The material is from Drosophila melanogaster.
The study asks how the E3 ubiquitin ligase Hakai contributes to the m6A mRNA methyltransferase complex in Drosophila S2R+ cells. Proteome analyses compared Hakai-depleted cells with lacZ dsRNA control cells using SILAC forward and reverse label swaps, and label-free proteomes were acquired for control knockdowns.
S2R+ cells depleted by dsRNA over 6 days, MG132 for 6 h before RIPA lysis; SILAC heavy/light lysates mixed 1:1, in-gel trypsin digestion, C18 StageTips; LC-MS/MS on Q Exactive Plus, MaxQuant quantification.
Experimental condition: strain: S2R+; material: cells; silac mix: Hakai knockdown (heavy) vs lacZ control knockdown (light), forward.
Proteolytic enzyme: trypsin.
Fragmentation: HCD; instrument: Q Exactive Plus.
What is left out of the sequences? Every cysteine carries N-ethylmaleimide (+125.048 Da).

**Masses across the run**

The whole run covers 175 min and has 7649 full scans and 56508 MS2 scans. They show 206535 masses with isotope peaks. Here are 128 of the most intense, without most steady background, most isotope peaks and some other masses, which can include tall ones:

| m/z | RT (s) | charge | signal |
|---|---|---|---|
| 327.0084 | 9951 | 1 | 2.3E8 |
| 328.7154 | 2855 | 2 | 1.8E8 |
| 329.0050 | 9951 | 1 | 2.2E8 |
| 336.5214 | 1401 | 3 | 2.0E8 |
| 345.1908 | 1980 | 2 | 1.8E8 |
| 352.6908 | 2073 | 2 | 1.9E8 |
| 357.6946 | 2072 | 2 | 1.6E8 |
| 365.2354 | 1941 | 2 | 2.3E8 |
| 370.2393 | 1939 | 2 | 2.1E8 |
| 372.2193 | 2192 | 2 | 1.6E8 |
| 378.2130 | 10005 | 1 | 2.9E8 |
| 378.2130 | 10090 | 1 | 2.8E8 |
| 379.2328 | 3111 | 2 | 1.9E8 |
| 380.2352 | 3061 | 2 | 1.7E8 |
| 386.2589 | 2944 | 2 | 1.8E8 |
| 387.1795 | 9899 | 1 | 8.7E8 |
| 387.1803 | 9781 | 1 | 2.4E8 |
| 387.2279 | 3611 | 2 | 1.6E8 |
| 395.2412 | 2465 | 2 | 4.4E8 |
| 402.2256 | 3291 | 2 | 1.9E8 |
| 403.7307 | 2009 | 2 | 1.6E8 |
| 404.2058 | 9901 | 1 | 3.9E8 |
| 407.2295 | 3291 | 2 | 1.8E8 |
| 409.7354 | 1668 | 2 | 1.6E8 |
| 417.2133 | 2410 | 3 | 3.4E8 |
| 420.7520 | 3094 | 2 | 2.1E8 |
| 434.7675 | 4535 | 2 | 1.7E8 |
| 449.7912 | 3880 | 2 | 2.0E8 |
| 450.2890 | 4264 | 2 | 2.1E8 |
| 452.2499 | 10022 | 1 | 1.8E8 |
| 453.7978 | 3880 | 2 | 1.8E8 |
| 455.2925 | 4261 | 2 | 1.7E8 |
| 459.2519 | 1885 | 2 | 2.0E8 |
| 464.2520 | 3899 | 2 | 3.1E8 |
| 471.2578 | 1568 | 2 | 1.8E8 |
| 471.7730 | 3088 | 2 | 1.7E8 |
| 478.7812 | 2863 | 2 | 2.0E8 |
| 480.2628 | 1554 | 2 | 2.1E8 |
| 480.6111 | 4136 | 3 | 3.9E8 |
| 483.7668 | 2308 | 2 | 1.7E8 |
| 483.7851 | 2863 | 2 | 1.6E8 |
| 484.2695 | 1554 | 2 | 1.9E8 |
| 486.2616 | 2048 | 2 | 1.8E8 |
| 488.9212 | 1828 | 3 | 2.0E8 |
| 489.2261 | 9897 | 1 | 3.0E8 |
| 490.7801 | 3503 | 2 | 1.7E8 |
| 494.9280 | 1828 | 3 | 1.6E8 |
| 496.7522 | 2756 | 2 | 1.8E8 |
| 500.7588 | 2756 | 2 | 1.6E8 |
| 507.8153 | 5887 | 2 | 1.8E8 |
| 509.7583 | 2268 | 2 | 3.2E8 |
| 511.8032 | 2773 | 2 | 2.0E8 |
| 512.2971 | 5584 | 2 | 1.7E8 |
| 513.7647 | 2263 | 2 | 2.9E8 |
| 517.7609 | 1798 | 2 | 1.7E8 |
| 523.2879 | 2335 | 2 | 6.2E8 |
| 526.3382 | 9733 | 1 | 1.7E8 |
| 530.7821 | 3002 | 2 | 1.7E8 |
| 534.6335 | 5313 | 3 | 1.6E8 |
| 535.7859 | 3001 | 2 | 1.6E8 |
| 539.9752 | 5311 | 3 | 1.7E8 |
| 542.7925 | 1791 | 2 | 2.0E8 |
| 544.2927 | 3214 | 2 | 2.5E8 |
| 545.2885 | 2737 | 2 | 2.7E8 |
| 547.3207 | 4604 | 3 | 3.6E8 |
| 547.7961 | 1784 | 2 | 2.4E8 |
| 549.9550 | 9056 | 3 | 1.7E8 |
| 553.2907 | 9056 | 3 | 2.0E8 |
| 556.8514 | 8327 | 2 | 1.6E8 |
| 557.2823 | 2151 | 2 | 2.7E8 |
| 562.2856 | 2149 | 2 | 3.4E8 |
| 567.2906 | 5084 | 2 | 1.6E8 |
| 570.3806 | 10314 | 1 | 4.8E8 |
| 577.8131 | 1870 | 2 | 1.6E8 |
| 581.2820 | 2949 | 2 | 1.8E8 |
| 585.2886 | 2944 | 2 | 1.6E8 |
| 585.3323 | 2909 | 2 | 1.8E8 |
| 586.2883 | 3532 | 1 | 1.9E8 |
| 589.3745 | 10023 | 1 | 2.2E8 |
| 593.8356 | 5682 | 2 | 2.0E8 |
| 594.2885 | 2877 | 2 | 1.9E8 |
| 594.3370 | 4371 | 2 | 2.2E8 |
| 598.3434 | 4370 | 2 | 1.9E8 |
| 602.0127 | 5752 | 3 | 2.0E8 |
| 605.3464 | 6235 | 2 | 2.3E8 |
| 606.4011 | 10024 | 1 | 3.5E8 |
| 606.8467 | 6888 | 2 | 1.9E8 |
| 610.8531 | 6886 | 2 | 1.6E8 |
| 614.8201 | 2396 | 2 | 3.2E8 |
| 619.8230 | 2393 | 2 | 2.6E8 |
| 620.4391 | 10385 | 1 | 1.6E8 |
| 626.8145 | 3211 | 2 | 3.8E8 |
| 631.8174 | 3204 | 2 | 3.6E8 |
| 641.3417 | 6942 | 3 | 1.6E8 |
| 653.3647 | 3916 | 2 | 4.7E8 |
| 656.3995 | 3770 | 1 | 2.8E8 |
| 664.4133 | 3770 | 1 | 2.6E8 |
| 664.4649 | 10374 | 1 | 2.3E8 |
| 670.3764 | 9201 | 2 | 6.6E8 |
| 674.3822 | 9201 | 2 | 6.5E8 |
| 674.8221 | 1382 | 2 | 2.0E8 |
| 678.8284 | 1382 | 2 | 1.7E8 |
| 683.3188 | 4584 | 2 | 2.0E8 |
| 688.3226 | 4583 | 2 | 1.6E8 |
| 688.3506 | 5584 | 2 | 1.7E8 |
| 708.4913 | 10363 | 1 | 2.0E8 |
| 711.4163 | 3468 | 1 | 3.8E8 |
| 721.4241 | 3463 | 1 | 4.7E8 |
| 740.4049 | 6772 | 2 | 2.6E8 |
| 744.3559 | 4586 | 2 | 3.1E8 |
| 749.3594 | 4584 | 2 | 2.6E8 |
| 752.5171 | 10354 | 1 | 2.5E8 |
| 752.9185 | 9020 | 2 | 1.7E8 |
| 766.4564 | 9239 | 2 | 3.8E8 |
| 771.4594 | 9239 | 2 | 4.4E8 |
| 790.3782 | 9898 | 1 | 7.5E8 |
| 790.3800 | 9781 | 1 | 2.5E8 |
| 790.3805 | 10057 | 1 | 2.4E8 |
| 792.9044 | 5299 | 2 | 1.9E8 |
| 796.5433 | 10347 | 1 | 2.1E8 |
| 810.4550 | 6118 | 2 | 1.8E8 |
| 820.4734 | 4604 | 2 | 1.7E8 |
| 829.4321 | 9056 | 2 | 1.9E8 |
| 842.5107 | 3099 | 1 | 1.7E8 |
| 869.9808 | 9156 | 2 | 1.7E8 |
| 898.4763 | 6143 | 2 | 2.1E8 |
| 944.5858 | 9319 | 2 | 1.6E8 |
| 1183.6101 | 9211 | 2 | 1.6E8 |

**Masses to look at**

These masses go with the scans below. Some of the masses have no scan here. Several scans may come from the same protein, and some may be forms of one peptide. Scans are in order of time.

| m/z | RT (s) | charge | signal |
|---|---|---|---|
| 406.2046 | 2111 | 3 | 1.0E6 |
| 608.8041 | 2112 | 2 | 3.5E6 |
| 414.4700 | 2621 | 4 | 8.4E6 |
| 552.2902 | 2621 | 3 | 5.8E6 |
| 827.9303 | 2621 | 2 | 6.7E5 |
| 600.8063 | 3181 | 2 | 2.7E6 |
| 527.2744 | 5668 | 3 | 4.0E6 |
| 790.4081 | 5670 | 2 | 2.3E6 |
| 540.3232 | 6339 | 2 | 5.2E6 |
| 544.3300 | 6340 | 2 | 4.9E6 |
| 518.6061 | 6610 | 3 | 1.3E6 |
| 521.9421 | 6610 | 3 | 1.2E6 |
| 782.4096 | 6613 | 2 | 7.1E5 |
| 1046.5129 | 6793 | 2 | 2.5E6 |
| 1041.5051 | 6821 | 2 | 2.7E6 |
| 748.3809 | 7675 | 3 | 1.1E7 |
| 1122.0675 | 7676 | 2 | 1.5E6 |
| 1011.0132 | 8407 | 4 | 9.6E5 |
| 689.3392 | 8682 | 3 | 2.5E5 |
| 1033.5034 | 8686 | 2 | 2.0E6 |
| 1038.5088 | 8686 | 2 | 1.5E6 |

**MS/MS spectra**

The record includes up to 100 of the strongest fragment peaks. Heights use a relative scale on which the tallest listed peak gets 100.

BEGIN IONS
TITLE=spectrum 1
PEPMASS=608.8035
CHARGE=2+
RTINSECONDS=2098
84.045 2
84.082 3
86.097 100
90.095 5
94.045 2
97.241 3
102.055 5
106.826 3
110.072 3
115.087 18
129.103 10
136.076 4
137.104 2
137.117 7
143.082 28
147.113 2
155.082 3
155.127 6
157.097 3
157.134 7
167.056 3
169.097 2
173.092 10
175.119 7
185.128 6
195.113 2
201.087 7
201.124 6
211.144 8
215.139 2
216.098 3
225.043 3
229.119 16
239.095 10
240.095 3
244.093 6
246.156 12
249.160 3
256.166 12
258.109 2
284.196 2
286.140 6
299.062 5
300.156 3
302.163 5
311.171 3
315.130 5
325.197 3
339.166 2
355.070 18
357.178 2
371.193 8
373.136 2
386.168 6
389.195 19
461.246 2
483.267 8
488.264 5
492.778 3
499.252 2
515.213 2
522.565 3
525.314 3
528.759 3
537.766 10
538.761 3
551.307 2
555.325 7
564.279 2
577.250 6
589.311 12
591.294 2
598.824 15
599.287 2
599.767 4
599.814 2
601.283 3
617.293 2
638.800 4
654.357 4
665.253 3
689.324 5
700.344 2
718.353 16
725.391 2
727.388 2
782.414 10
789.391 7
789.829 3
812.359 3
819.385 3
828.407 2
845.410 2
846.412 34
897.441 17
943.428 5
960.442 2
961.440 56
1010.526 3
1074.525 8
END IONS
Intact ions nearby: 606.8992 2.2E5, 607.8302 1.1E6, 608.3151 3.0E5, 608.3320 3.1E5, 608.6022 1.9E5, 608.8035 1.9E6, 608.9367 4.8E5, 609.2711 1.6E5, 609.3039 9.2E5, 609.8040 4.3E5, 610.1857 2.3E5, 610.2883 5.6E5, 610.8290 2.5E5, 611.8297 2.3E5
Putative peptide: AAIDGAETVSM[Oxidation]K[Label:13C(6)15N(2)] [confident, 99%]
From: ATP-dependent zinc metalloprotease YME1L (YME1L, F3YDF1)
Explained peaks:
  86.097 Imm-L/I
  961.440 y9
  846.412 y8
  143.082 b2
  389.195 y3
  115.087 a2
  897.441 y9-CH4SO
  718.353 y6
  229.119 int(ID)
  589.311 y5
  256.166 b3
  173.092 int(AE-CO)
  782.414 y8-CH4SO
  537.766 y10(2+)
  371.193 b4
  1074.525 y10
  789.391 y7
  201.087 int(AE)
  137.117 y1-H2O
  157.134 int(AI-CO)
  244.093 int(DGA)
  155.127 y1
  185.128 int(AI)
  201.124 int(TV)
  286.140 int(IDG)
  488.264 y4
  302.163 y2
  102.055 Imm-E
  943.428 y9-H2O
  654.357 y6-CH4SO
  525.314 y5-CH4SO
  1010.526 y10-CH4SO
  300.156 int(AID)
  528.759 y10-H2O(2+)
  325.197 y3-CH4SO
  357.178 int(AIDG)
  700.344 y6-H2O
  725.391 y7-CH4SO
  84.045 Imm-E-H2O
  373.136 int(DGAE)
  258.109 int(GAE)
  564.279 y11-H2O(2+)
  828.407 b9
  499.252 b6

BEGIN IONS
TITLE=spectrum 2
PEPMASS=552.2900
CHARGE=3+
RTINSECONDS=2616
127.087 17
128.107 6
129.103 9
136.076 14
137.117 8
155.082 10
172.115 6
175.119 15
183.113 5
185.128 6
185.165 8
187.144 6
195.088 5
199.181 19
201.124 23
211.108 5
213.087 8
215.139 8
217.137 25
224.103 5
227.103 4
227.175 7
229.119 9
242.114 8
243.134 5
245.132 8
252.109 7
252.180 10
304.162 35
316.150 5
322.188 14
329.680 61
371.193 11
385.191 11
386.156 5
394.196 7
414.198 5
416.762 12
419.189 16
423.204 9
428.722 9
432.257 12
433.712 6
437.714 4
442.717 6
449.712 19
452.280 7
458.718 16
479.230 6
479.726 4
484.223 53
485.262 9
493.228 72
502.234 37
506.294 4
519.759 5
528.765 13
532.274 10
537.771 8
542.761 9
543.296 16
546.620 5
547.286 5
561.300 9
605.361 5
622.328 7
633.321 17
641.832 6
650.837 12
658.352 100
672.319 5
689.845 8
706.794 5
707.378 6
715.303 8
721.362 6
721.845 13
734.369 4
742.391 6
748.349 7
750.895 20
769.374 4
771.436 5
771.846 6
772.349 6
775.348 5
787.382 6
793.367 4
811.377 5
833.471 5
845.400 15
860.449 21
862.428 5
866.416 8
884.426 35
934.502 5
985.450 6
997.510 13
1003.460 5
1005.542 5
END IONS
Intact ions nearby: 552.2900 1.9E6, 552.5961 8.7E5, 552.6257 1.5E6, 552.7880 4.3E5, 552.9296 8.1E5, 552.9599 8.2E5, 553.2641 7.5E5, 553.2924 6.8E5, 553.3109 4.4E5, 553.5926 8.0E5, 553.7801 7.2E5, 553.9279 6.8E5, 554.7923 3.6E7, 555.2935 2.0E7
Putative peptide: GPSLGHTAYIPEKER [confident, 99%]
From: ATP-dependent zinc metalloprotease YME1L (YME1L, F3YDF1)
Explained peaks:
  658.352 y5
  329.680 y5(2+)
  304.162 y2
  884.426 b9
  750.895 y13(2+)
  127.087 a2
  175.119 y1
  136.076 Imm-Y
  997.510 b10
  650.837 y11(2+)
  432.257 y3
  155.082 b2
  561.300 y4
  866.416 b9-H2O
  242.114 b3
  622.328 y10(2+)
  442.717 b9(2+)
  707.378 y12(2+)
  433.712 b9-H2O(2+)
  641.832 y11-H2O(2+)
  721.362 b8
  771.436 y6
  1005.542 y8
  224.103 b3-H2O
  546.620 precursor-NH3(3+)
  934.502 y7

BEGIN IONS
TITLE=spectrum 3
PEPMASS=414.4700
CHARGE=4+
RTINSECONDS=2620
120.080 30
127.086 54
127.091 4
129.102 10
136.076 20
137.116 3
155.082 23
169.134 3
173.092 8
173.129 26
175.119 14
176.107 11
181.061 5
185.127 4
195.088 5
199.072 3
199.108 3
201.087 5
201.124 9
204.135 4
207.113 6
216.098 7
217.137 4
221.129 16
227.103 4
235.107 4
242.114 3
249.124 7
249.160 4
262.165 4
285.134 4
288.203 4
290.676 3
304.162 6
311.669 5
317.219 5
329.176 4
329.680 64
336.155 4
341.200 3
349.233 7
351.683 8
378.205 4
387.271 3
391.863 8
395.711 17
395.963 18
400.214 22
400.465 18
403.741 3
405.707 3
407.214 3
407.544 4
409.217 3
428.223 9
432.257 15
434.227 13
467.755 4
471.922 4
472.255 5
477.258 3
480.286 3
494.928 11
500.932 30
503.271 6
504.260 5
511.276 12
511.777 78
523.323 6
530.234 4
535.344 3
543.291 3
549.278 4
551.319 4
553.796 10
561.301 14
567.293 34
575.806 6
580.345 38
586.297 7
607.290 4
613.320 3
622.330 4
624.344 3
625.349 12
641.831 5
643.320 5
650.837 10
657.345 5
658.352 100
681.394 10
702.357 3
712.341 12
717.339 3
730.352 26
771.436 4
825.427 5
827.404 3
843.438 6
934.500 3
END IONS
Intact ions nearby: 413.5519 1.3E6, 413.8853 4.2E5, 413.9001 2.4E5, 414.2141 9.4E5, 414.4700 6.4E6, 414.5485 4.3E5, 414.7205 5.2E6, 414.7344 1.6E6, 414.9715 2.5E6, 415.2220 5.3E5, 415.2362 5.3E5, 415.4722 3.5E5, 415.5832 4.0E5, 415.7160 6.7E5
The same neutral mass as scan 2, at another charge and at about the same time. Recurring here: that scan's y3, y4, y5, y5(2+), y6, y7, y10(2+) and y11(2+).
Putative peptide: GPSLGHTAYIPEKER [confident, 99%]
From: ATP-dependent zinc metalloprotease YME1L (YME1L, F3YDF1)
Explained peaks:
  658.352 y5
  329.680 y5(2+)
  127.086 a2
  500.932 y13(3+)
  155.082 b2
  400.214 y14(4+)
  136.076 Imm-Y
  400.465 y14(4+) M+1
  432.257 y3
  561.301 y4
  175.119 y1
  434.227 y11(3+)
  553.796 y9(2+)
  650.837 y11(2+)
  503.271 y8(2+)
  304.162 y2
  641.831 y11-H2O(2+)
  472.255 y12(3+) M+1
  471.922 y12(3+)
  336.155 int(TAY)
  771.436 y6
  549.278 b6
  622.330 y10(2+)
  467.755 y7(2+)
  409.217 int(LGHT)
  934.500 y7
  242.114 b3
  543.291 y4-H2O
  613.320 y10-H2O(2+)

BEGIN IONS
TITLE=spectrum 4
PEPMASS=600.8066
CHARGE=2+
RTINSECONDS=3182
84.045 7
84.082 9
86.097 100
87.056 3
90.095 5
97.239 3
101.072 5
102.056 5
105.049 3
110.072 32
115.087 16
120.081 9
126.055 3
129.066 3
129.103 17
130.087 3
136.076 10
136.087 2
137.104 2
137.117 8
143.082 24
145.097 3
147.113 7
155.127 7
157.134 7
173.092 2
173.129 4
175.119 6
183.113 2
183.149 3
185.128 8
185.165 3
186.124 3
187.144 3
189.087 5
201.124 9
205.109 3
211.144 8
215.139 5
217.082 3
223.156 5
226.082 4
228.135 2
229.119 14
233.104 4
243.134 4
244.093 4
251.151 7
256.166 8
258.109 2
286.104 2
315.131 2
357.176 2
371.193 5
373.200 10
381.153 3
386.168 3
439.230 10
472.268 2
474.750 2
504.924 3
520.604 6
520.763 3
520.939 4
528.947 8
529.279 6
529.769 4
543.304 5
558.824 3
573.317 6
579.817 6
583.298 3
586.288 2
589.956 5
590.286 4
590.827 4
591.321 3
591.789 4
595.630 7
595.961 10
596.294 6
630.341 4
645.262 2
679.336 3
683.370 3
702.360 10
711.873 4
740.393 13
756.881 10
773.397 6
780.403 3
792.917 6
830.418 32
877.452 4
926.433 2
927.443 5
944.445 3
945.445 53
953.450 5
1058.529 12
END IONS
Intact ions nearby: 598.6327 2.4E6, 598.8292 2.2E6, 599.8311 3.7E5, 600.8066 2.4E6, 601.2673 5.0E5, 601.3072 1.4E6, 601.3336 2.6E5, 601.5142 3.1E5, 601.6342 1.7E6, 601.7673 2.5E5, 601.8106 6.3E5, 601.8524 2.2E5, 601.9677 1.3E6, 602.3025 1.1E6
Relative to scan 1, the neutral mass is about 15.99 Da lighter. Recurring here: scan 1's b2, b3, b4 and y1. Moved by the same mass: that scan's y3 to 373.200, y4 to 472.268, y5 to 573.317, y6 to 702.360, y7 to 773.397.
Putative peptide: AAIDGAETVSMK[Label:13C(6)15N(2)] [confident, 99%]
From: ATP-dependent zinc metalloprotease YME1L (YME1L, F3YDF1)
Explained peaks:
  86.097 Imm-L/I
  945.445 y9
  830.418 y8
  143.082 b2
  115.087 a2
  229.119 int(ID)
  1058.529 y10
  702.360 y6
  373.200 y3
  201.124 int(TV)
  137.117 y1-H2O
  185.128 int(AI)
  256.166 b3
  84.045 Imm-E-H2O
  157.134 int(AI-CO)
  155.127 y1
  573.317 y5
  773.397 y7
  101.072 int(GA-CO)
  102.056 Imm-E
  927.443 y9-H2O
  371.193 b4
  529.769 y10(2+)
  244.093 int(DGA)
  173.129 int(TV-CO)
  129.066 int(GA)
  520.763 y10-H2O(2+)
  472.268 y4
  258.109 int(GAE)
  183.113 int(TV-H2O)
  357.176 int(AIDG)

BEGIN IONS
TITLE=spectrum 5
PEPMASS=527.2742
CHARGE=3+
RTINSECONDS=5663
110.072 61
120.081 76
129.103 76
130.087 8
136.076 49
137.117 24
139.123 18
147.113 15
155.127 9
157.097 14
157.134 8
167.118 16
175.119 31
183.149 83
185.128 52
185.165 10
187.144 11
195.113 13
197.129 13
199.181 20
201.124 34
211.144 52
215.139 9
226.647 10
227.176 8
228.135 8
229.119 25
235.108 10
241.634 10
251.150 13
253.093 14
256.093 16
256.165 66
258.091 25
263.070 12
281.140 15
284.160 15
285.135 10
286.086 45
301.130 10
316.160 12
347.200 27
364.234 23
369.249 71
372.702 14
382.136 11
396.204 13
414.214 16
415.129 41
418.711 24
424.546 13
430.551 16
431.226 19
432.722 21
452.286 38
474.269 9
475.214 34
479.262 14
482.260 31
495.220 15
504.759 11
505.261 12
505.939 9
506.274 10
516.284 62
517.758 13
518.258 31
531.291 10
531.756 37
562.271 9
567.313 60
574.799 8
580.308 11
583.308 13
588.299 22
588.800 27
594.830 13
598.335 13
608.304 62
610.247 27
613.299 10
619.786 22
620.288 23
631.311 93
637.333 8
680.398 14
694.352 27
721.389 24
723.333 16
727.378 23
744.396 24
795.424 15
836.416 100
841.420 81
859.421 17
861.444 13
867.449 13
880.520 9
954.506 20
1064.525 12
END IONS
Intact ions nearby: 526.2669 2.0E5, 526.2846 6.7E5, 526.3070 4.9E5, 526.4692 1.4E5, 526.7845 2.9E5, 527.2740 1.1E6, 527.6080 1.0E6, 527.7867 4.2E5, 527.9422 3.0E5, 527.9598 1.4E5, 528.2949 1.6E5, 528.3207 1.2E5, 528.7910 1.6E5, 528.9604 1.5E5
Putative peptide: ILHDEIDLDM[Oxidation]LAR[Label:13C(6)15N(4)] [confident, 99%]
From: ATP-dependent zinc metalloprotease YME1L (YME1L, F3YDF1)
Explained peaks:
  836.416 b7
  631.311 y5
  369.249 y3
  256.165 y2
  608.304 b5
  516.284 y4
  110.072 Imm-H
  567.313 y5-CH4SO
  185.128 y1
  452.286 y4-CH4SO
  721.389 b6
  418.711 b7(2+)
  744.396 y6
  364.234 b3
  199.181 a2
  859.421 y7
  167.118 y1-H2O
  795.424 y7-CH4SO
  284.160 y5-CH4SO(2+)
  495.220 int(LHDE)
  479.262 b4
  680.398 y6-CH4SO
  372.702 y6(2+)
  1064.525 b9
  316.160 y5(2+)
  382.136 int(HDE)
  580.308 a5
  613.299 y5-H2O
  506.274 precursor-CH4SO(3+) M+1
  505.939 precursor-CH4SO(3+)
  227.176 b2

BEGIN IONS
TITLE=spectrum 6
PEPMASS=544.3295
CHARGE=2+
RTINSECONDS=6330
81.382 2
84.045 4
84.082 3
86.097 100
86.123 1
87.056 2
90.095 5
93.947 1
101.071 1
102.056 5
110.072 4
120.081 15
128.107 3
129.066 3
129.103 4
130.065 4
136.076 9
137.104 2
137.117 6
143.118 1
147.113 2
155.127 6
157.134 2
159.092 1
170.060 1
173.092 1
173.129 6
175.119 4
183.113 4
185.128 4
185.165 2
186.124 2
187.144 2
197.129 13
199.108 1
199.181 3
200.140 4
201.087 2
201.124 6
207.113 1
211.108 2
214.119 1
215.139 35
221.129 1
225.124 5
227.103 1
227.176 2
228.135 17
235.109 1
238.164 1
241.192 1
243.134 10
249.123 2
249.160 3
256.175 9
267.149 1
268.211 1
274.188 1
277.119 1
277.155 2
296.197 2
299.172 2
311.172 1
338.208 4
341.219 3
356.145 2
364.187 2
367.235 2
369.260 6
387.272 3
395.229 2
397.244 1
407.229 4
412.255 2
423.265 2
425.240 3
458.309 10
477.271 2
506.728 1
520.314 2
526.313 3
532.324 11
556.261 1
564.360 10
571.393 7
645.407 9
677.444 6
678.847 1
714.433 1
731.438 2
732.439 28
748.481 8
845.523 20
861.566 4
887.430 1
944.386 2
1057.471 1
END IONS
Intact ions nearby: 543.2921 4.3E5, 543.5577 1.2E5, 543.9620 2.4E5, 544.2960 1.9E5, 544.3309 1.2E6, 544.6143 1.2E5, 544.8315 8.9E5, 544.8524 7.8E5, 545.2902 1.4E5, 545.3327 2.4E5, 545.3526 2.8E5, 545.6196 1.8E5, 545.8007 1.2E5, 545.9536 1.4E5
Putative peptide: EILSLYLTK[Label:13C(6)15N(2)] [confident, 99%]
From: ATP-dependent zinc metalloprotease YME1L (YME1L, F3YDF1)
Explained peaks:
  86.097 Imm-L/I
  215.139 a2
  732.439 y6
  845.523 y7
  532.324 y4
  243.134 b2
  256.175 y2
  136.076 Imm-Y
  645.407 y5
  155.127 y1
  201.124 int(LS)
  137.117 y1-H2O
  369.260 y3
  173.129 int(LS-CO)
  102.056 a1
  225.124 b2-H2O
  338.208 b3-H2O
  84.045 Imm-E-H2O
  183.113 int(LS-H2O)
  425.240 b4-H2O
  199.181 int(IL-CO)
  249.160 int(LY-CO)
  277.155 int(LY)
  364.187 int(SLY)
  477.271 int(LSLY)
  423.265 y7(2+)
  227.176 int(IL)
  238.164 y2-H2O
  714.433 y6-H2O

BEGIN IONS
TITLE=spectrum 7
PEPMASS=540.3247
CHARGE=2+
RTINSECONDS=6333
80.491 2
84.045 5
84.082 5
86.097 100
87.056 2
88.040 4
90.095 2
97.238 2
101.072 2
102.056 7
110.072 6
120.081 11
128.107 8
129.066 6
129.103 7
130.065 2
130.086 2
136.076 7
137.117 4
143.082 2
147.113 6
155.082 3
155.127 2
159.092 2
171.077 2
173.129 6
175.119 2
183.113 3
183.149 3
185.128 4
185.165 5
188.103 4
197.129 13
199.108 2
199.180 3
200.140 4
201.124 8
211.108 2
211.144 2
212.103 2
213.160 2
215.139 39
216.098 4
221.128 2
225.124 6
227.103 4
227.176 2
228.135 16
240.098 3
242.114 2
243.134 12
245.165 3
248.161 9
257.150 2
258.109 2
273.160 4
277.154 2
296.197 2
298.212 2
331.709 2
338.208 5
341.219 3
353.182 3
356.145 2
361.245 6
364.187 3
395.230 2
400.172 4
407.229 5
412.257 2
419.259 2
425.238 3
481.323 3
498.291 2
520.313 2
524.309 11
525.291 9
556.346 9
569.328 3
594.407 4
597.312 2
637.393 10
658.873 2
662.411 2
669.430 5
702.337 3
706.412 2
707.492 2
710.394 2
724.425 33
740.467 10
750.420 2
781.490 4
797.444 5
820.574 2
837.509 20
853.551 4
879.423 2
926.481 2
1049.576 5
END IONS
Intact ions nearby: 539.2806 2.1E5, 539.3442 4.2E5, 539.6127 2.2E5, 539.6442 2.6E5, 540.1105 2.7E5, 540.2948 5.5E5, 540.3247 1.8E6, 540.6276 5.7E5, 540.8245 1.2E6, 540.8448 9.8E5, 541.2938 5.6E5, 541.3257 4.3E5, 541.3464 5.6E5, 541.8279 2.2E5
Compared with scan 6, the neutral mass is about 8.01 Da lighter. The peaks in common include that scan's b2. Shifted by that mass: scan 6's y1 to 147.113, y2 to 248.161, y3 to 361.245, y4 to 524.309, y5 to 637.393.
Putative peptide: EILSLYLTK [confident, 99%]
From: ATP-dependent zinc metalloprotease YME1L (YME1L, F3YDF1)
Explained peaks:
  86.097 Imm-L/I
  215.139 a2
  724.425 y6
  837.509 y7
  243.134 b2
  524.309 y4
  637.393 y5
  248.161 y2
  201.124 int(LS)
  136.076 Imm-Y
  102.056 a1
  129.103 y1-H2O
  361.245 y3
  173.129 int(LS-CO)
  147.113 y1
  225.124 b2-H2O
  84.082 Imm-K-NH3
  338.208 b3-H2O
  84.045 Imm-E-H2O
  364.187 int(SLY)
  425.238 b4-H2O
  183.113 int(LS-H2O)
  199.180 int(IL-CO)
  130.086 y1-NH3
  227.176 int(IL)
  419.259 y7(2+)
  277.154 int(LY)
  706.412 y6-H2O

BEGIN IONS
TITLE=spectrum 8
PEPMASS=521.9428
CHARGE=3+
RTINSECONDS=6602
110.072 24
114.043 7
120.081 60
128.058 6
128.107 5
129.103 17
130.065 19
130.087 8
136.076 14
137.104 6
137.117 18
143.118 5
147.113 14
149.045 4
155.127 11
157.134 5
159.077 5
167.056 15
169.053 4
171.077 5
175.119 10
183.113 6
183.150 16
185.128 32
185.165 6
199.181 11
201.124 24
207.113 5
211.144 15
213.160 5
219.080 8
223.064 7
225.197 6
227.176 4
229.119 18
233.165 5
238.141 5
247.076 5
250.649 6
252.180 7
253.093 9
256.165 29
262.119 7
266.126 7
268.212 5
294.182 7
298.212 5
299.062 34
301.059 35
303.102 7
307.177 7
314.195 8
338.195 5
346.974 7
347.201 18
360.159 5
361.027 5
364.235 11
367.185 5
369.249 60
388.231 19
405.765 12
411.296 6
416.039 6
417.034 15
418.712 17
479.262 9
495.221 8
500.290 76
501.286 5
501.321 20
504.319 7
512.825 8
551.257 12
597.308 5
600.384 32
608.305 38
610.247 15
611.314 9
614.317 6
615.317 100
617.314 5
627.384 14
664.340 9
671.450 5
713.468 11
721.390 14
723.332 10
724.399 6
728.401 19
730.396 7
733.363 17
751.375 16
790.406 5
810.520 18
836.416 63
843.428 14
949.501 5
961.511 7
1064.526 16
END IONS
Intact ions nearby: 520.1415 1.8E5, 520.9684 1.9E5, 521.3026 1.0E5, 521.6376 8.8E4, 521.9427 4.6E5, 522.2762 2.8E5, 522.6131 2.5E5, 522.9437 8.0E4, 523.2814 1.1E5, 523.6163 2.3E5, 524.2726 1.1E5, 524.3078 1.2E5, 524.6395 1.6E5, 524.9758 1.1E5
Relative to scan 5, this peptide measures about 15.99 Da lighter. Shared peaks include that scan's b5, b6, b7, b7(2+), b9, y1, y2 and y3. Shifted by that mass: that scan's y4 to 500.290, y5 to 615.317, y6 to 728.401, y7 to 843.428.
Putative peptide: ILHDEIDLDMLAR[Label:13C(6)15N(4)] [confident, 99%]
From: ATP-dependent zinc metalloprotease YME1L (YME1L, F3YDF1)
Explained peaks:
  615.317 y5
  500.290 y4
  836.416 b7
  369.249 y3
  608.305 b5
  185.128 y1
  256.165 y2
  110.072 Imm-H
  728.401 y6
  418.712 b7(2+)
  1064.526 b9
  843.428 y7
  721.390 b6
  364.235 b3
  199.181 a2
  479.262 b4
  495.221 int(LHDE)
  250.649 y4(2+)
  360.159 int(LDM)
  949.501 b8
  597.308 y5-H2O
  227.176 b2

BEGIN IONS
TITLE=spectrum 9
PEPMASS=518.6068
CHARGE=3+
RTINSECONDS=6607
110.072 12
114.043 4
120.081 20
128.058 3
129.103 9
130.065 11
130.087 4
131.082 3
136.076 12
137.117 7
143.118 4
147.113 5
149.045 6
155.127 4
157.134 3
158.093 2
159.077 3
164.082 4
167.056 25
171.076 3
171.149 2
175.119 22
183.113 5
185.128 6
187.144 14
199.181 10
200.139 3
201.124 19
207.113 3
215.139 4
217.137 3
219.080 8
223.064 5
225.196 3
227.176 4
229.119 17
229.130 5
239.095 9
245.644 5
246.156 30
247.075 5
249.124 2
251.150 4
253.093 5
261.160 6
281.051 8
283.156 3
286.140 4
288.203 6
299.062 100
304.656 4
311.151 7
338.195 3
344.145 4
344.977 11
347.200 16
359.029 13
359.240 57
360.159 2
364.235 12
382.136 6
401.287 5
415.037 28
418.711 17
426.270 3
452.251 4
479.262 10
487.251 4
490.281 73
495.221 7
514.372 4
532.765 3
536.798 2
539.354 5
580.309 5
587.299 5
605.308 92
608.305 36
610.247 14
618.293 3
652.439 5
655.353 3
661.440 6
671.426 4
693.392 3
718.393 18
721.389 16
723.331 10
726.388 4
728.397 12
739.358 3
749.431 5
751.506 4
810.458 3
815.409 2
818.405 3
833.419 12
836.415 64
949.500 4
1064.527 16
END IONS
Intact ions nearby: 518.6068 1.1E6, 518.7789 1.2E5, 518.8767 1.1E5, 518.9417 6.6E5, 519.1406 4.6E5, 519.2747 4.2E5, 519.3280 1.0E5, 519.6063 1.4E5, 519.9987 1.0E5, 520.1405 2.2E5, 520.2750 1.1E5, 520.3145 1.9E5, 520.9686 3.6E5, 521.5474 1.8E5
Against scan 8, the neutral mass is about 10.01 Da lighter. Recurring here: that scan's b3, b4, b5, b6, b7, b7(2+), b8 and b9. Moved by the same mass, divided by the ion's charge: that scan's y1 to 175.119, y2 to 246.156, y3 to 359.240, y4 to 490.281, y4(2+) to 245.644.
Putative peptide: ILHDEIDLDMLAR [confident, 99%]
From: ATP-dependent zinc metalloprotease YME1L (YME1L, F3YDF1)
Explained peaks:
  605.308 y5
  490.281 y4
  836.415 b7
  359.240 y3
  608.305 b5
  246.156 y2
  175.119 y1
  201.124 int(ID-CO)
  718.393 y6
  418.711 b7(2+)
  229.119 int(ID)
  721.389 b6
  1064.527 b9
  833.419 y7
  110.072 Imm-H
  364.235 b3
  479.262 b4
  199.181 a2
  219.080 int(DM-CO)
  495.221 int(LHDE)
  185.128 int(LA)
  382.136 int(HDE)
  253.093 int(HD)
  245.644 y4(2+)
  229.130 y2-NH3
  587.299 y5-H2O
  247.075 int(DM)
  580.309 a5
  344.145 int(DLD)
  251.150 int(LH)
  949.500 b8
  227.176 b2
  304.656 b5(2+)
  693.392 a6
  157.134 int(LA-CO)
  818.405 b7-H2O
  532.765 b9(2+)
  360.159 int(LDM)
  815.409 y7-H2O
  158.093 y1-NH3

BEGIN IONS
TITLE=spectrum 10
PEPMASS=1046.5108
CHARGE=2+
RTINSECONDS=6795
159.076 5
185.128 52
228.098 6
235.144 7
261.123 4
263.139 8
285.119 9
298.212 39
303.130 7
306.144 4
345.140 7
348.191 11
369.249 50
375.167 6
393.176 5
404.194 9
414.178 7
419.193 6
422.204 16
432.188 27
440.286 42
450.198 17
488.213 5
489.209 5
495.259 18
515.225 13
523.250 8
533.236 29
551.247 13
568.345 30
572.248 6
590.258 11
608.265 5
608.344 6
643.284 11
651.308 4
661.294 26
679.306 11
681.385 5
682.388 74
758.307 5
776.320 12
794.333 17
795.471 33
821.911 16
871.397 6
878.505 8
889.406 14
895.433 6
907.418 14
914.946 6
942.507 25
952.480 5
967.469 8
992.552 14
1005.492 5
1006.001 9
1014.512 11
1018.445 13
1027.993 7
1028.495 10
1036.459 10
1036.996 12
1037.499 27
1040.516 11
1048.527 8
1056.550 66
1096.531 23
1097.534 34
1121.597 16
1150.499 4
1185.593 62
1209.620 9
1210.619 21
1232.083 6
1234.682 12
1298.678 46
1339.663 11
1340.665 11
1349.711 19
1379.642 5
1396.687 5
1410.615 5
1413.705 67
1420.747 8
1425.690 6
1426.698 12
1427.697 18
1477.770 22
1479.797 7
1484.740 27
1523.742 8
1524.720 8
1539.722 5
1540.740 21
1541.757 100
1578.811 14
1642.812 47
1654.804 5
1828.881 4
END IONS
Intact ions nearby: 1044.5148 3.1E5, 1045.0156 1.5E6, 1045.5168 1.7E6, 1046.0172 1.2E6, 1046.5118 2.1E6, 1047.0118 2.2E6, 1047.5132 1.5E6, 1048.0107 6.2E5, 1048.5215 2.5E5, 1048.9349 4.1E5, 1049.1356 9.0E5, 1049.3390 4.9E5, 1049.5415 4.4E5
Putative peptide: GTSGFTGADLENM[Oxidation]INQAALR[Label:13C(6)15N(4)] [confident, 99%]
From: ATP-dependent zinc metalloprotease YME1L (YME1L, F3YDF1)
Explained peaks:
  1541.757 y14
  682.388 y6
  1413.705 y12
  1056.550 y9
  1185.593 y10
  185.128 y1
  369.249 y3
  1642.812 y15
  1298.678 y11
  440.286 y4
  298.212 y2
  795.471 y7
  568.345 y5
  533.236 b6-H2O
  1037.499 precursor-H2O(2+)
  432.188 b5-H2O
  1484.740 y13
  661.294 b8-H2O
  942.507 y8
  1477.770 y14-CH4SO
  1349.711 y12-CH4SO
  450.198 b5
  794.333 b9
  422.204 a5
  821.911 y15(2+)
  1121.597 y10-CH4SO
  992.552 y9-CH4SO
  1578.811 y15-CH4SO
  889.406 b10-H2O
  907.418 b10
  551.247 b6
  1018.445 b11-H2O
  1234.682 y11-CH4SO
  776.320 b9-H2O
  590.258 b7-H2O
  1014.512 precursor-CH4SO(2+)
  679.306 b8
  1036.459 b11
  285.119 b4-H2O
  523.250 a6
  1523.742 y14-H2O
  1420.747 y13-CH4SO
  967.469 y18(2+)
  878.505 y8-CH4SO
  303.130 b4
  345.140 int(TGAD)
  914.946 y17-H2O(2+)
  228.098 b3-H2O
  1396.687 y12-NH3
  393.176 int(TSGF)
  608.265 b7
  1410.615 b14
  159.076 b2
  651.308 a8
  1828.881 y17-H2O
  306.144 int(GFT)
  1150.499 b12

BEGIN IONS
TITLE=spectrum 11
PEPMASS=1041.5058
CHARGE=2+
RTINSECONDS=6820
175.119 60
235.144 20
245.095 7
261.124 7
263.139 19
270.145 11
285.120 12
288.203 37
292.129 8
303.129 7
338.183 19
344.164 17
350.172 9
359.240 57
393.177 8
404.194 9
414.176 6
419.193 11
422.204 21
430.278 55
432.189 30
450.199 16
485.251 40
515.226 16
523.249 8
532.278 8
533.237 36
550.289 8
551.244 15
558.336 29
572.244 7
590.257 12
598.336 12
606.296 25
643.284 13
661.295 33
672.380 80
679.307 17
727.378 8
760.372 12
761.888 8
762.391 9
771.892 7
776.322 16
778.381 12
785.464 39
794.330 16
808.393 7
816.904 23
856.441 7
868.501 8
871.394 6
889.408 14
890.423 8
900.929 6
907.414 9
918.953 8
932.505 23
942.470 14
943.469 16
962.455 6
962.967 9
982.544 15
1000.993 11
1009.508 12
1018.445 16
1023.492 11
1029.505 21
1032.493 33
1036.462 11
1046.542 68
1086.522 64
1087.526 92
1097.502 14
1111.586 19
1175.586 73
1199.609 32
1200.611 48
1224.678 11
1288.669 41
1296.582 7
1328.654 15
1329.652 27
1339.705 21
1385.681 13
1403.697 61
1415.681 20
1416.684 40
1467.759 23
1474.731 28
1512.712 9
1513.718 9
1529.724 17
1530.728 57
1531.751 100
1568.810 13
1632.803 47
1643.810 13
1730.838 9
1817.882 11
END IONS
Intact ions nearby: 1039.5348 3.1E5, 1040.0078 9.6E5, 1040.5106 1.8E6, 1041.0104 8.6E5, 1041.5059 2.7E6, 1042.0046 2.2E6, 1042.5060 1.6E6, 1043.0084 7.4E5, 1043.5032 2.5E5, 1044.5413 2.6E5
Relative to scan 10, this peptide measures about 10.01 Da lighter. Recurring here: scan 10's b4, b5, b6, b8, b9, b10 and b11. Shifted by that mass: that scan's y1 to 175.119, y2 to 288.203, y3 to 359.240, y4 to 430.278, y5 to 558.336.
Putative peptide: GTSGFTGADLENM[Oxidation]INQAALR [confident, 99%]
From: ATP-dependent zinc metalloprotease YME1L (YME1L, F3YDF1)
Explained peaks:
  1531.751 y14
  672.380 y6
  1175.586 y10
  1046.542 y9
  1403.697 y12
  175.119 y1
  359.240 y3
  430.278 y4
  1632.803 y15
  1288.669 y11
  785.464 y7
  288.203 y2
  533.237 b6-H2O
  661.295 b8-H2O
  1032.493 precursor-H2O(2+)
  432.189 b5-H2O
  558.336 y5
  1474.731 y13
  1467.759 y14-CH4SO
  816.904 y15(2+)
  932.505 y8
  422.204 a5
  1339.705 y12-CH4SO
  1111.586 y10-CH4SO
  679.307 b8
  450.199 b5
  776.322 b9-H2O
  1018.445 b11-H2O
  794.330 b9
  551.244 b6
  982.544 y9-CH4SO
  889.408 b10-H2O
  1568.810 y15-CH4SO
  1385.681 y12-H2O
  590.257 b7-H2O
  285.120 b4-H2O
  1009.508 precursor-CH4SO(2+)
  1036.462 b11
  1224.678 y11-CH4SO
  907.414 b10
  868.501 y8-CH4SO
  292.129 int(SGF)
  523.249 a6
  918.953 y17(2+)
  393.177 int(TSGF)
  808.393 y15-NH3(2+)
  303.129 b4
Probably mixed in: VYSSLNSELGSSQEIFYR, charge 2, m/z 1040.01; its peaks: b2 263.139, y2 338.183, b3 350.172, y3 485.251, b5 550.289, y4 598.336, y5 727.378, y7 942.470, y8 1029.505, y9 1086.522, y10 1199.609, y11 1328.654, y12 1415.681, y13 1529.724

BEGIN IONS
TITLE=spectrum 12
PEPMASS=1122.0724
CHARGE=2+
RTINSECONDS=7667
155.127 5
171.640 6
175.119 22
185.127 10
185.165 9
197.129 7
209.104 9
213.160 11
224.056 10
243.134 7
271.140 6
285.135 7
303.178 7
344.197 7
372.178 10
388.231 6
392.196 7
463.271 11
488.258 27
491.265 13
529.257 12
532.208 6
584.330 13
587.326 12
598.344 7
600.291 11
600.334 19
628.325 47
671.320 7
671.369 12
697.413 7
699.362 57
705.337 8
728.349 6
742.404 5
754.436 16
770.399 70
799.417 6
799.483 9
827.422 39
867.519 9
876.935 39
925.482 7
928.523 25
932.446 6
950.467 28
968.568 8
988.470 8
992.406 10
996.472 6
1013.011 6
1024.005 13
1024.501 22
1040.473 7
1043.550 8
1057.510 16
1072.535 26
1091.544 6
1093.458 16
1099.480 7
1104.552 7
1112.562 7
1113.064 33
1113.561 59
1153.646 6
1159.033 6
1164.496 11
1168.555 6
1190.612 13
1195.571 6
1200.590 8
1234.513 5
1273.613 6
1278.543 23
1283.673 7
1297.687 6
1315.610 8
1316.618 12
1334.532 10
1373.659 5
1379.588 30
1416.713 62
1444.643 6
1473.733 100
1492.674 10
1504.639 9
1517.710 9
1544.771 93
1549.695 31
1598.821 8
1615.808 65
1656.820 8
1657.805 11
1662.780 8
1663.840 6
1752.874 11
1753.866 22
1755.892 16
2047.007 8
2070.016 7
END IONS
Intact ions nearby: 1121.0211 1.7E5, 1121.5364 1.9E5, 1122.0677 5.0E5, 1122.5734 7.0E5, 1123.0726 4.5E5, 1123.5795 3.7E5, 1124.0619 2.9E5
Putative peptide: VPFFHAAGPEFDEVLVGQGAR [confident, 99%]
From: ATP-dependent zinc metalloprotease YME1L (YME1L, F3YDF1)
Explained peaks:
  1473.733 y14
  1544.771 y15
  770.399 b7
  1615.808 y16
  1416.713 y13
  1113.561 precursor-NH3(2+)
  699.362 b6
  628.325 b5
  827.422 b8
  876.935 y17(2+)
  1113.064 precursor-H2O(2+)
  950.467 y18(2+)
  488.258 y5
  1072.535 y20(2+)
  928.523 y9
  1024.501 y19(2+) M+1
  175.119 y1
  1753.866 y17 M+1
  600.334 a5
  1190.612 y11
  491.265 b4
  1024.005 y19(2+)
  587.326 y6
  529.257 int(PFFH)
  671.369 a6
  1316.618 b12 M+1
  463.271 a4
  600.291 int(PFFHA)
  213.160 int(VL)
  1752.874 y17
  209.104 int(HA)
  799.483 y8
  185.165 int(VL-CO)
  1200.590 b11
  1656.820 b15
  2047.007 y19
  1315.610 b12
  1043.550 y10
  303.178 y3
  285.135 int(FH)
  392.196 int(PFF)
  197.129 b2
  344.197 b3
  1444.643 b13
  742.404 a7

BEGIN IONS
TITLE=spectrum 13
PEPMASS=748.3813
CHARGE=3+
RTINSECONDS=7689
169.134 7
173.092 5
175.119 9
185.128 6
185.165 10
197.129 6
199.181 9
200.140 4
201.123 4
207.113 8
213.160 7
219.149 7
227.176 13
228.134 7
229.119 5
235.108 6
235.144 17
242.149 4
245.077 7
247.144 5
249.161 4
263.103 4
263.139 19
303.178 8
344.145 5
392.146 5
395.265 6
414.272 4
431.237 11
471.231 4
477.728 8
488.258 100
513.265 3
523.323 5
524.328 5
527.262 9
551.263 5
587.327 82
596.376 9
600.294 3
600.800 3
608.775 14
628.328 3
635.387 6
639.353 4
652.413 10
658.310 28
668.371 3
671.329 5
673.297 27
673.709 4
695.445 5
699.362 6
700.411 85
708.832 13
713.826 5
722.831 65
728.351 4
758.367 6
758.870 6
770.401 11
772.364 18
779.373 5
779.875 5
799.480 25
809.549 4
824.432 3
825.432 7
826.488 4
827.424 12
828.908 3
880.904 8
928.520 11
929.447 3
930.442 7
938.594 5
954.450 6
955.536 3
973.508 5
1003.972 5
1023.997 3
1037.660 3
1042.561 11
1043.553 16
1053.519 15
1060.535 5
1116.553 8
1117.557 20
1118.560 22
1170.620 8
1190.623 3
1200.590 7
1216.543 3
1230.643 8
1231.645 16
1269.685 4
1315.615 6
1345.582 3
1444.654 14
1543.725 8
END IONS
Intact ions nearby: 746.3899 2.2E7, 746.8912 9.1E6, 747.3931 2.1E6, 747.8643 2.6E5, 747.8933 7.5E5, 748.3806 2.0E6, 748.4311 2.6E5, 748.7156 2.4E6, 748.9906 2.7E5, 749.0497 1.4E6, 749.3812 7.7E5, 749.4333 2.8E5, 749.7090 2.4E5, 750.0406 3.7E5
The same neutral mass as scan 12, at another charge and at about the same time. The peaks in common include scan 12's y1, y3, y5, y6, y8, y9, y10 and y11.
Putative peptide: VPFFHAAGPEFDEVLVGQGAR [confident, 99%]
From: ATP-dependent zinc metalloprotease YME1L (YME1L, F3YDF1)
Explained peaks:
  488.258 y5
  700.411 y7
  587.327 y6
  722.831 b13(2+)
  658.310 b12(2+)
  799.480 y8
  772.364 b14(2+)
  1043.553 y10
  1053.519 b10
  1444.654 b13
  827.424 b8
  928.520 y9
  431.237 y4
  770.401 b7
  185.165 int(VL-CO)
  527.262 b10(2+)
  175.119 y1
  303.178 y3
  1543.725 b14
  213.160 int(VL)
  1200.590 b11
  245.077 int(DE)
  169.134 a2
  197.129 b2
  1315.615 b12
  699.362 b6
  235.108 int(FD-CO)
  344.145 int(DEV)
  671.329 int(PFFHAA)
  392.146 int(EFD)
  229.119 int(EV)
  713.826 b13-H2O(2+)
  263.103 int(FD)
  201.123 int(EV-CO)
  471.231 y5-NH3
  828.908 b15(2+)
  600.800 b11(2+)
  1190.623 y11
  600.294 int(PFFHA)
  628.328 b5

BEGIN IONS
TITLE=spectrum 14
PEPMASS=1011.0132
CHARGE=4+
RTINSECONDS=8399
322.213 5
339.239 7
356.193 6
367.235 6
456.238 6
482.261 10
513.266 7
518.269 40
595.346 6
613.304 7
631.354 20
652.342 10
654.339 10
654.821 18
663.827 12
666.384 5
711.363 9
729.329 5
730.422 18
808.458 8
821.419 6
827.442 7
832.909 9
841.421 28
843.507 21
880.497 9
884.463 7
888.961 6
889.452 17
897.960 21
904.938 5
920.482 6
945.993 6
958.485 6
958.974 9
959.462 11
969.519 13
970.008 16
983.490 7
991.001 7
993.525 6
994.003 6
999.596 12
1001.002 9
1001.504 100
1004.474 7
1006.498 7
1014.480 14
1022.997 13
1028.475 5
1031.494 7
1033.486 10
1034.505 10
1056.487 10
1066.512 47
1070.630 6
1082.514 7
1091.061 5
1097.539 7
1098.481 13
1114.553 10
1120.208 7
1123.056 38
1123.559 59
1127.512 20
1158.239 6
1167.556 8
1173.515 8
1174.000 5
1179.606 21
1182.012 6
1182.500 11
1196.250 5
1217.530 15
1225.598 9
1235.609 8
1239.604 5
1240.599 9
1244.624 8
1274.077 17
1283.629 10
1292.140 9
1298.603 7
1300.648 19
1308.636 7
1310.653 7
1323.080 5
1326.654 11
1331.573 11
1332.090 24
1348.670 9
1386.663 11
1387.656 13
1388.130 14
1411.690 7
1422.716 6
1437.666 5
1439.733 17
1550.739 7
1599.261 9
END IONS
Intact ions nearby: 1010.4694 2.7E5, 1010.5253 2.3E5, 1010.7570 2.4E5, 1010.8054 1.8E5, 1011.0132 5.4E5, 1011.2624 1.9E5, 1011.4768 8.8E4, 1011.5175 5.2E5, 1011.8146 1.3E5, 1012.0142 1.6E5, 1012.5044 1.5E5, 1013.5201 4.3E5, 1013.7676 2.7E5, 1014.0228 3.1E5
Putative peptide: TNSVLHPYANQTINQLLSEM[Oxidation]DGFHQNAGVIVLGATNR via the M+2 peak [confident, 99%]
From: ATP-dependent zinc metalloprotease YME1L (YME1L, F3YDF1)
Explained peaks:
  1123.559 y21(2+) M+1
  1066.512 y20(2+)
  518.269 y5
  1123.056 y21(2+)
  841.421 b15(2+)
  1179.606 y22(2+)
  897.960 b16(2+)
  843.507 y8
  631.354 y6
  1300.648 y24(2+)
  654.821 b12-H2O(2+)
  730.422 y7
  1439.733 b13
  889.452 b16-NH3(2+)
  1014.480 y19-NH3(2+)
  1022.997 y19(2+)
  663.827 b12(2+)
  999.596 y10
  1326.654 b12
  1114.553 y21-NH3(2+)
  652.342 b6
  711.363 b13-H2O(2+)
  1348.670 y25-NH3(2+)
  1225.598 b11
  1292.140 y24-NH3(2+)
  832.909 b15-NH3(2+)
  613.304 b11(2+)
  1097.539 b10
  991.001 y19-CH4SO(2+)
  983.490 b9
  1308.636 b12-H2O
  827.442 y16(2+)
  1070.630 y11
  958.485 y18(2+)
  1422.716 b13-NH3
  356.193 int(INQ)
  888.961 b16-H2O(2+)
  945.993 b17-NH3(2+)
  1091.061 y21-CH4SO(2+)

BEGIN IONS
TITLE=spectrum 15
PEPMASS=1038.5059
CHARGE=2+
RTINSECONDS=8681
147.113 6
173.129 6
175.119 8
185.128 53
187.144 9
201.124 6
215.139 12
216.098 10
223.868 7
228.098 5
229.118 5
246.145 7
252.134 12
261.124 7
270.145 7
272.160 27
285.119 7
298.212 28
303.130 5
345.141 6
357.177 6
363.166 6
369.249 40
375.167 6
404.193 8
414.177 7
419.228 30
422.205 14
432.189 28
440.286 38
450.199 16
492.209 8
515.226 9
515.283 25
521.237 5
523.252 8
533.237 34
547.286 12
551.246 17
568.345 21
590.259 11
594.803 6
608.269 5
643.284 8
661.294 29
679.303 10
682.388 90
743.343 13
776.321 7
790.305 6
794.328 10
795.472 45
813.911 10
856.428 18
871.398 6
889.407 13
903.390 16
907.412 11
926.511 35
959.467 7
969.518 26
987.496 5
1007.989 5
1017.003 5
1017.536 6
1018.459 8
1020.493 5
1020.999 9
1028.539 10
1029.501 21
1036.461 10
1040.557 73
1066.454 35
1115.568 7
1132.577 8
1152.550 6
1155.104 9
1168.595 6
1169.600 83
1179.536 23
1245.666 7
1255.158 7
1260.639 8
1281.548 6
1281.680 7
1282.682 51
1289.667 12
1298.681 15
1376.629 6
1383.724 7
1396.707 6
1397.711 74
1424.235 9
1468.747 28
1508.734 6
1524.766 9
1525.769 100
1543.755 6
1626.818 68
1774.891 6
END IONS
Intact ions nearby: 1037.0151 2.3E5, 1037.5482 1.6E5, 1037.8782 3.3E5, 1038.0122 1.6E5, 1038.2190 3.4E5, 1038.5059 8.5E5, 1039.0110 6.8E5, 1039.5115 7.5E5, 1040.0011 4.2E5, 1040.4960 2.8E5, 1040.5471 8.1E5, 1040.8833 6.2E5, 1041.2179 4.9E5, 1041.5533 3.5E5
Compared with scan 10, this peptide measures about 16.01 Da lighter. The peaks in common include scan 10's b11, y1, y2, y3, y4, y5, y6 and y7. Moved by the same mass: scan 10's y8 to 926.511, y9 to 1040.557, y10 to 1169.600, y11 to 1282.682, y12 to 1397.711.
Putative peptide: GTSGFTGADLENMINQAALR[Label:13C(6)15N(4)] [confident, 99%]
From: ATP-dependent zinc metalloprotease YME1L (YME1L, F3YDF1)
Explained peaks:
  1525.769 y14
  682.388 y6
  1169.600 y10
  1397.711 y12
  1040.557 y9
  1626.818 y15
  185.128 y1
  1282.682 y11
  795.472 y7
  369.249 y3
  440.286 y4
  926.511 y8
  533.237 b6-H2O
  661.294 b8-H2O
  298.212 y2
  432.189 b5-H2O
  1468.747 y13
  568.345 y5
  1029.501 precursor-H2O(2+)
  551.246 b6
  450.199 b5
  422.205 a5
  889.407 b10-H2O
  590.259 b7-H2O
  907.412 b10
  794.328 b9
  813.911 y15(2+)
  679.303 b8
  1036.461 b11
  523.252 a6
  959.467 y18(2+)
  776.321 b9-H2O
  285.119 b4-H2O
  1508.734 y14-NH3
  1376.629 b14-H2O
  363.166 int(GFTG)
  345.141 int(TGAD)
  201.124 int(DL-CO)
  357.177 int(LEN)
  1281.548 b13
  303.130 b4
  608.269 b7
  228.098 b3-H2O
  229.118 int(DL)

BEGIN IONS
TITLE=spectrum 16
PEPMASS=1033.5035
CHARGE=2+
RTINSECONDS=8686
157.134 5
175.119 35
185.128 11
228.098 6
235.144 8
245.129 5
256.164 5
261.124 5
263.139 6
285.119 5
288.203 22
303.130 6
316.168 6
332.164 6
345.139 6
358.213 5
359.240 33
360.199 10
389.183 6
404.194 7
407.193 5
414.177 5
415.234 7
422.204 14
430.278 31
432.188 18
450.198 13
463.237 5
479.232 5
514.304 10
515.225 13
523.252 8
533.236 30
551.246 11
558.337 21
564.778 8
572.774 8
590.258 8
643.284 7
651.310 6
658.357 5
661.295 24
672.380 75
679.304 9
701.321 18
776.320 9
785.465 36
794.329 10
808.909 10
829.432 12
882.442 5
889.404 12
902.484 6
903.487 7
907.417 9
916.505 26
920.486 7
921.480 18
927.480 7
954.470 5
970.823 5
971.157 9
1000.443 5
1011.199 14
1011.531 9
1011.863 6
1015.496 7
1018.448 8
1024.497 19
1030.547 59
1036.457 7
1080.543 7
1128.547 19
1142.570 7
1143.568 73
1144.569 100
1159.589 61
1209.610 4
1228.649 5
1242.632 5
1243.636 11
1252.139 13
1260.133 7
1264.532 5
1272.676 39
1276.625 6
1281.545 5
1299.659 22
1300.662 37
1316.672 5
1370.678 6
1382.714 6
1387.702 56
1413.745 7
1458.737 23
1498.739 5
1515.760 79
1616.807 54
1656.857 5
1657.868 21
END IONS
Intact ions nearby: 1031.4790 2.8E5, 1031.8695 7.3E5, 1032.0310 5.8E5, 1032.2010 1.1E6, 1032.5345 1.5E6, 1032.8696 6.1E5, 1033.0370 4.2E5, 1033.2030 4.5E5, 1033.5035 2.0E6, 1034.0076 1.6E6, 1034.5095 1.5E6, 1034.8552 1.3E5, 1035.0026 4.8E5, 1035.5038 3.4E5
Against scan 15, this peptide measures about 10.00 Da lighter. Recurring here: scan 15's b4, b5, b6, b8, b9, b10, b11 and b13. Moved by the same mass: scan 15's y1 to 175.119, y2 to 288.203, y3 to 359.240, y4 to 430.278, y5 to 558.337.
Putative peptide: GTSGFTGADLENMINQAALR [confident, 99%]
From: ATP-dependent zinc metalloprotease YME1L (YME1L, F3YDF1)
Explained peaks:
  1515.760 y14
  672.380 y6
  1159.589 y10
  1030.547 y9
  1387.702 y12
  1616.807 y15
  1272.676 y11
  785.465 y7
  175.119 y1
  359.240 y3
  430.278 y4
  533.236 b6-H2O
  916.505 y8
  661.295 b8-H2O
  1458.737 y13
  288.203 y2
  558.337 y5
  1024.497 precursor-H2O(2+)
  432.188 b5-H2O
  422.204 a5
  450.198 b5
  889.404 b10-H2O
  185.128 int(AL)
  551.246 b6
  794.329 b9
  808.909 y15(2+)
  679.304 b8
  907.417 b10
  776.320 b9-H2O
  523.252 a6
  1018.448 b11-H2O
  590.258 b7-H2O
  1142.570 y10-NH3
  1036.457 b11
  303.130 b4
  651.310 a8
  1370.678 y12-NH3
  345.139 int(TGAD)
  228.098 b3-H2O
  882.442 y16(2+)
  954.470 y18(2+)
  1498.739 y14-NH3
  157.134 int(AL-CO)
  1281.545 b13
  256.164 int(AAL)
  285.119 b4-H2O

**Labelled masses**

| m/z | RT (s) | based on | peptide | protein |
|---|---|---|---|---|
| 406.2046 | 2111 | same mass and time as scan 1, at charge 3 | AAIDGAETVSM[Oxidation]K[Label:13C(6)15N(2)] | YME1L |
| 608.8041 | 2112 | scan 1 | AAIDGAETVSM[Oxidation]K[Label:13C(6)15N(2)] | YME1L |
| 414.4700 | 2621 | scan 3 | GPSLGHTAYIPEKER | YME1L |
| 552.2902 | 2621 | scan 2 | GPSLGHTAYIPEKER | YME1L |
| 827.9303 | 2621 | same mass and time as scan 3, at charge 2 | GPSLGHTAYIPEKER | YME1L |
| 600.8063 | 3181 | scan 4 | AAIDGAETVSMK[Label:13C(6)15N(2)] | YME1L |
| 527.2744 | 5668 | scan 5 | ILHDEIDLDM[Oxidation]LAR[Label:13C(6)15N(4)] | YME1L |
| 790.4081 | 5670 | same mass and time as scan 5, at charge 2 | ILHDEIDLDM[Oxidation]LAR[Label:13C(6)15N(4)] | YME1L |
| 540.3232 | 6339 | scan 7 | EILSLYLTK | YME1L |
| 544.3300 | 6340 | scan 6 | EILSLYLTK[Label:13C(6)15N(2)] | YME1L |
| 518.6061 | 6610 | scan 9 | ILHDEIDLDMLAR | YME1L |
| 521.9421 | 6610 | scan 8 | ILHDEIDLDMLAR[Label:13C(6)15N(4)] | YME1L |
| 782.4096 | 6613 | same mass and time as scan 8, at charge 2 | ILHDEIDLDMLAR[Label:13C(6)15N(4)] | YME1L |
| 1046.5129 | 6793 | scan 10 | GTSGFTGADLENM[Oxidation]INQAALR[Label:13C(6)15N(4)] | YME1L |
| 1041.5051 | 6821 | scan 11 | GTSGFTGADLENM[Oxidation]INQAALR | YME1L |
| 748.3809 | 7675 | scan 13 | VPFFHAAGPEFDEVLVGQGAR | YME1L |
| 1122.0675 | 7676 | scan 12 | VPFFHAAGPEFDEVLVGQGAR | YME1L |
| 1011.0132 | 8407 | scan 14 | TNSVLHPYANQTINQLLSEM[Oxidation]DGFHQNAGVIVLGATNR via the M+2 peak | YME1L |
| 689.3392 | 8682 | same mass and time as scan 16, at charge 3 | GTSGFTGADLENMINQAALR | YME1L |
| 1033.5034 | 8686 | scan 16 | GTSGFTGADLENMINQAALR | YME1L |
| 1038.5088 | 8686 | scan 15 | GTSGFTGADLENMINQAALR[Label:13C(6)15N(4)] | YME1L |

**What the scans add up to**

- Scans 1, 2, 3, 4, 5, 6, 7, 8, 9, 10, 11, 12, 13, 14, 15 and 16: 7 peptides of ATP-dependent zinc metalloprotease YME1L (YME1L, F3YDF1). These scans cover residues 363-383, 413-449, 479-532 and 589-603 of its 740 residues.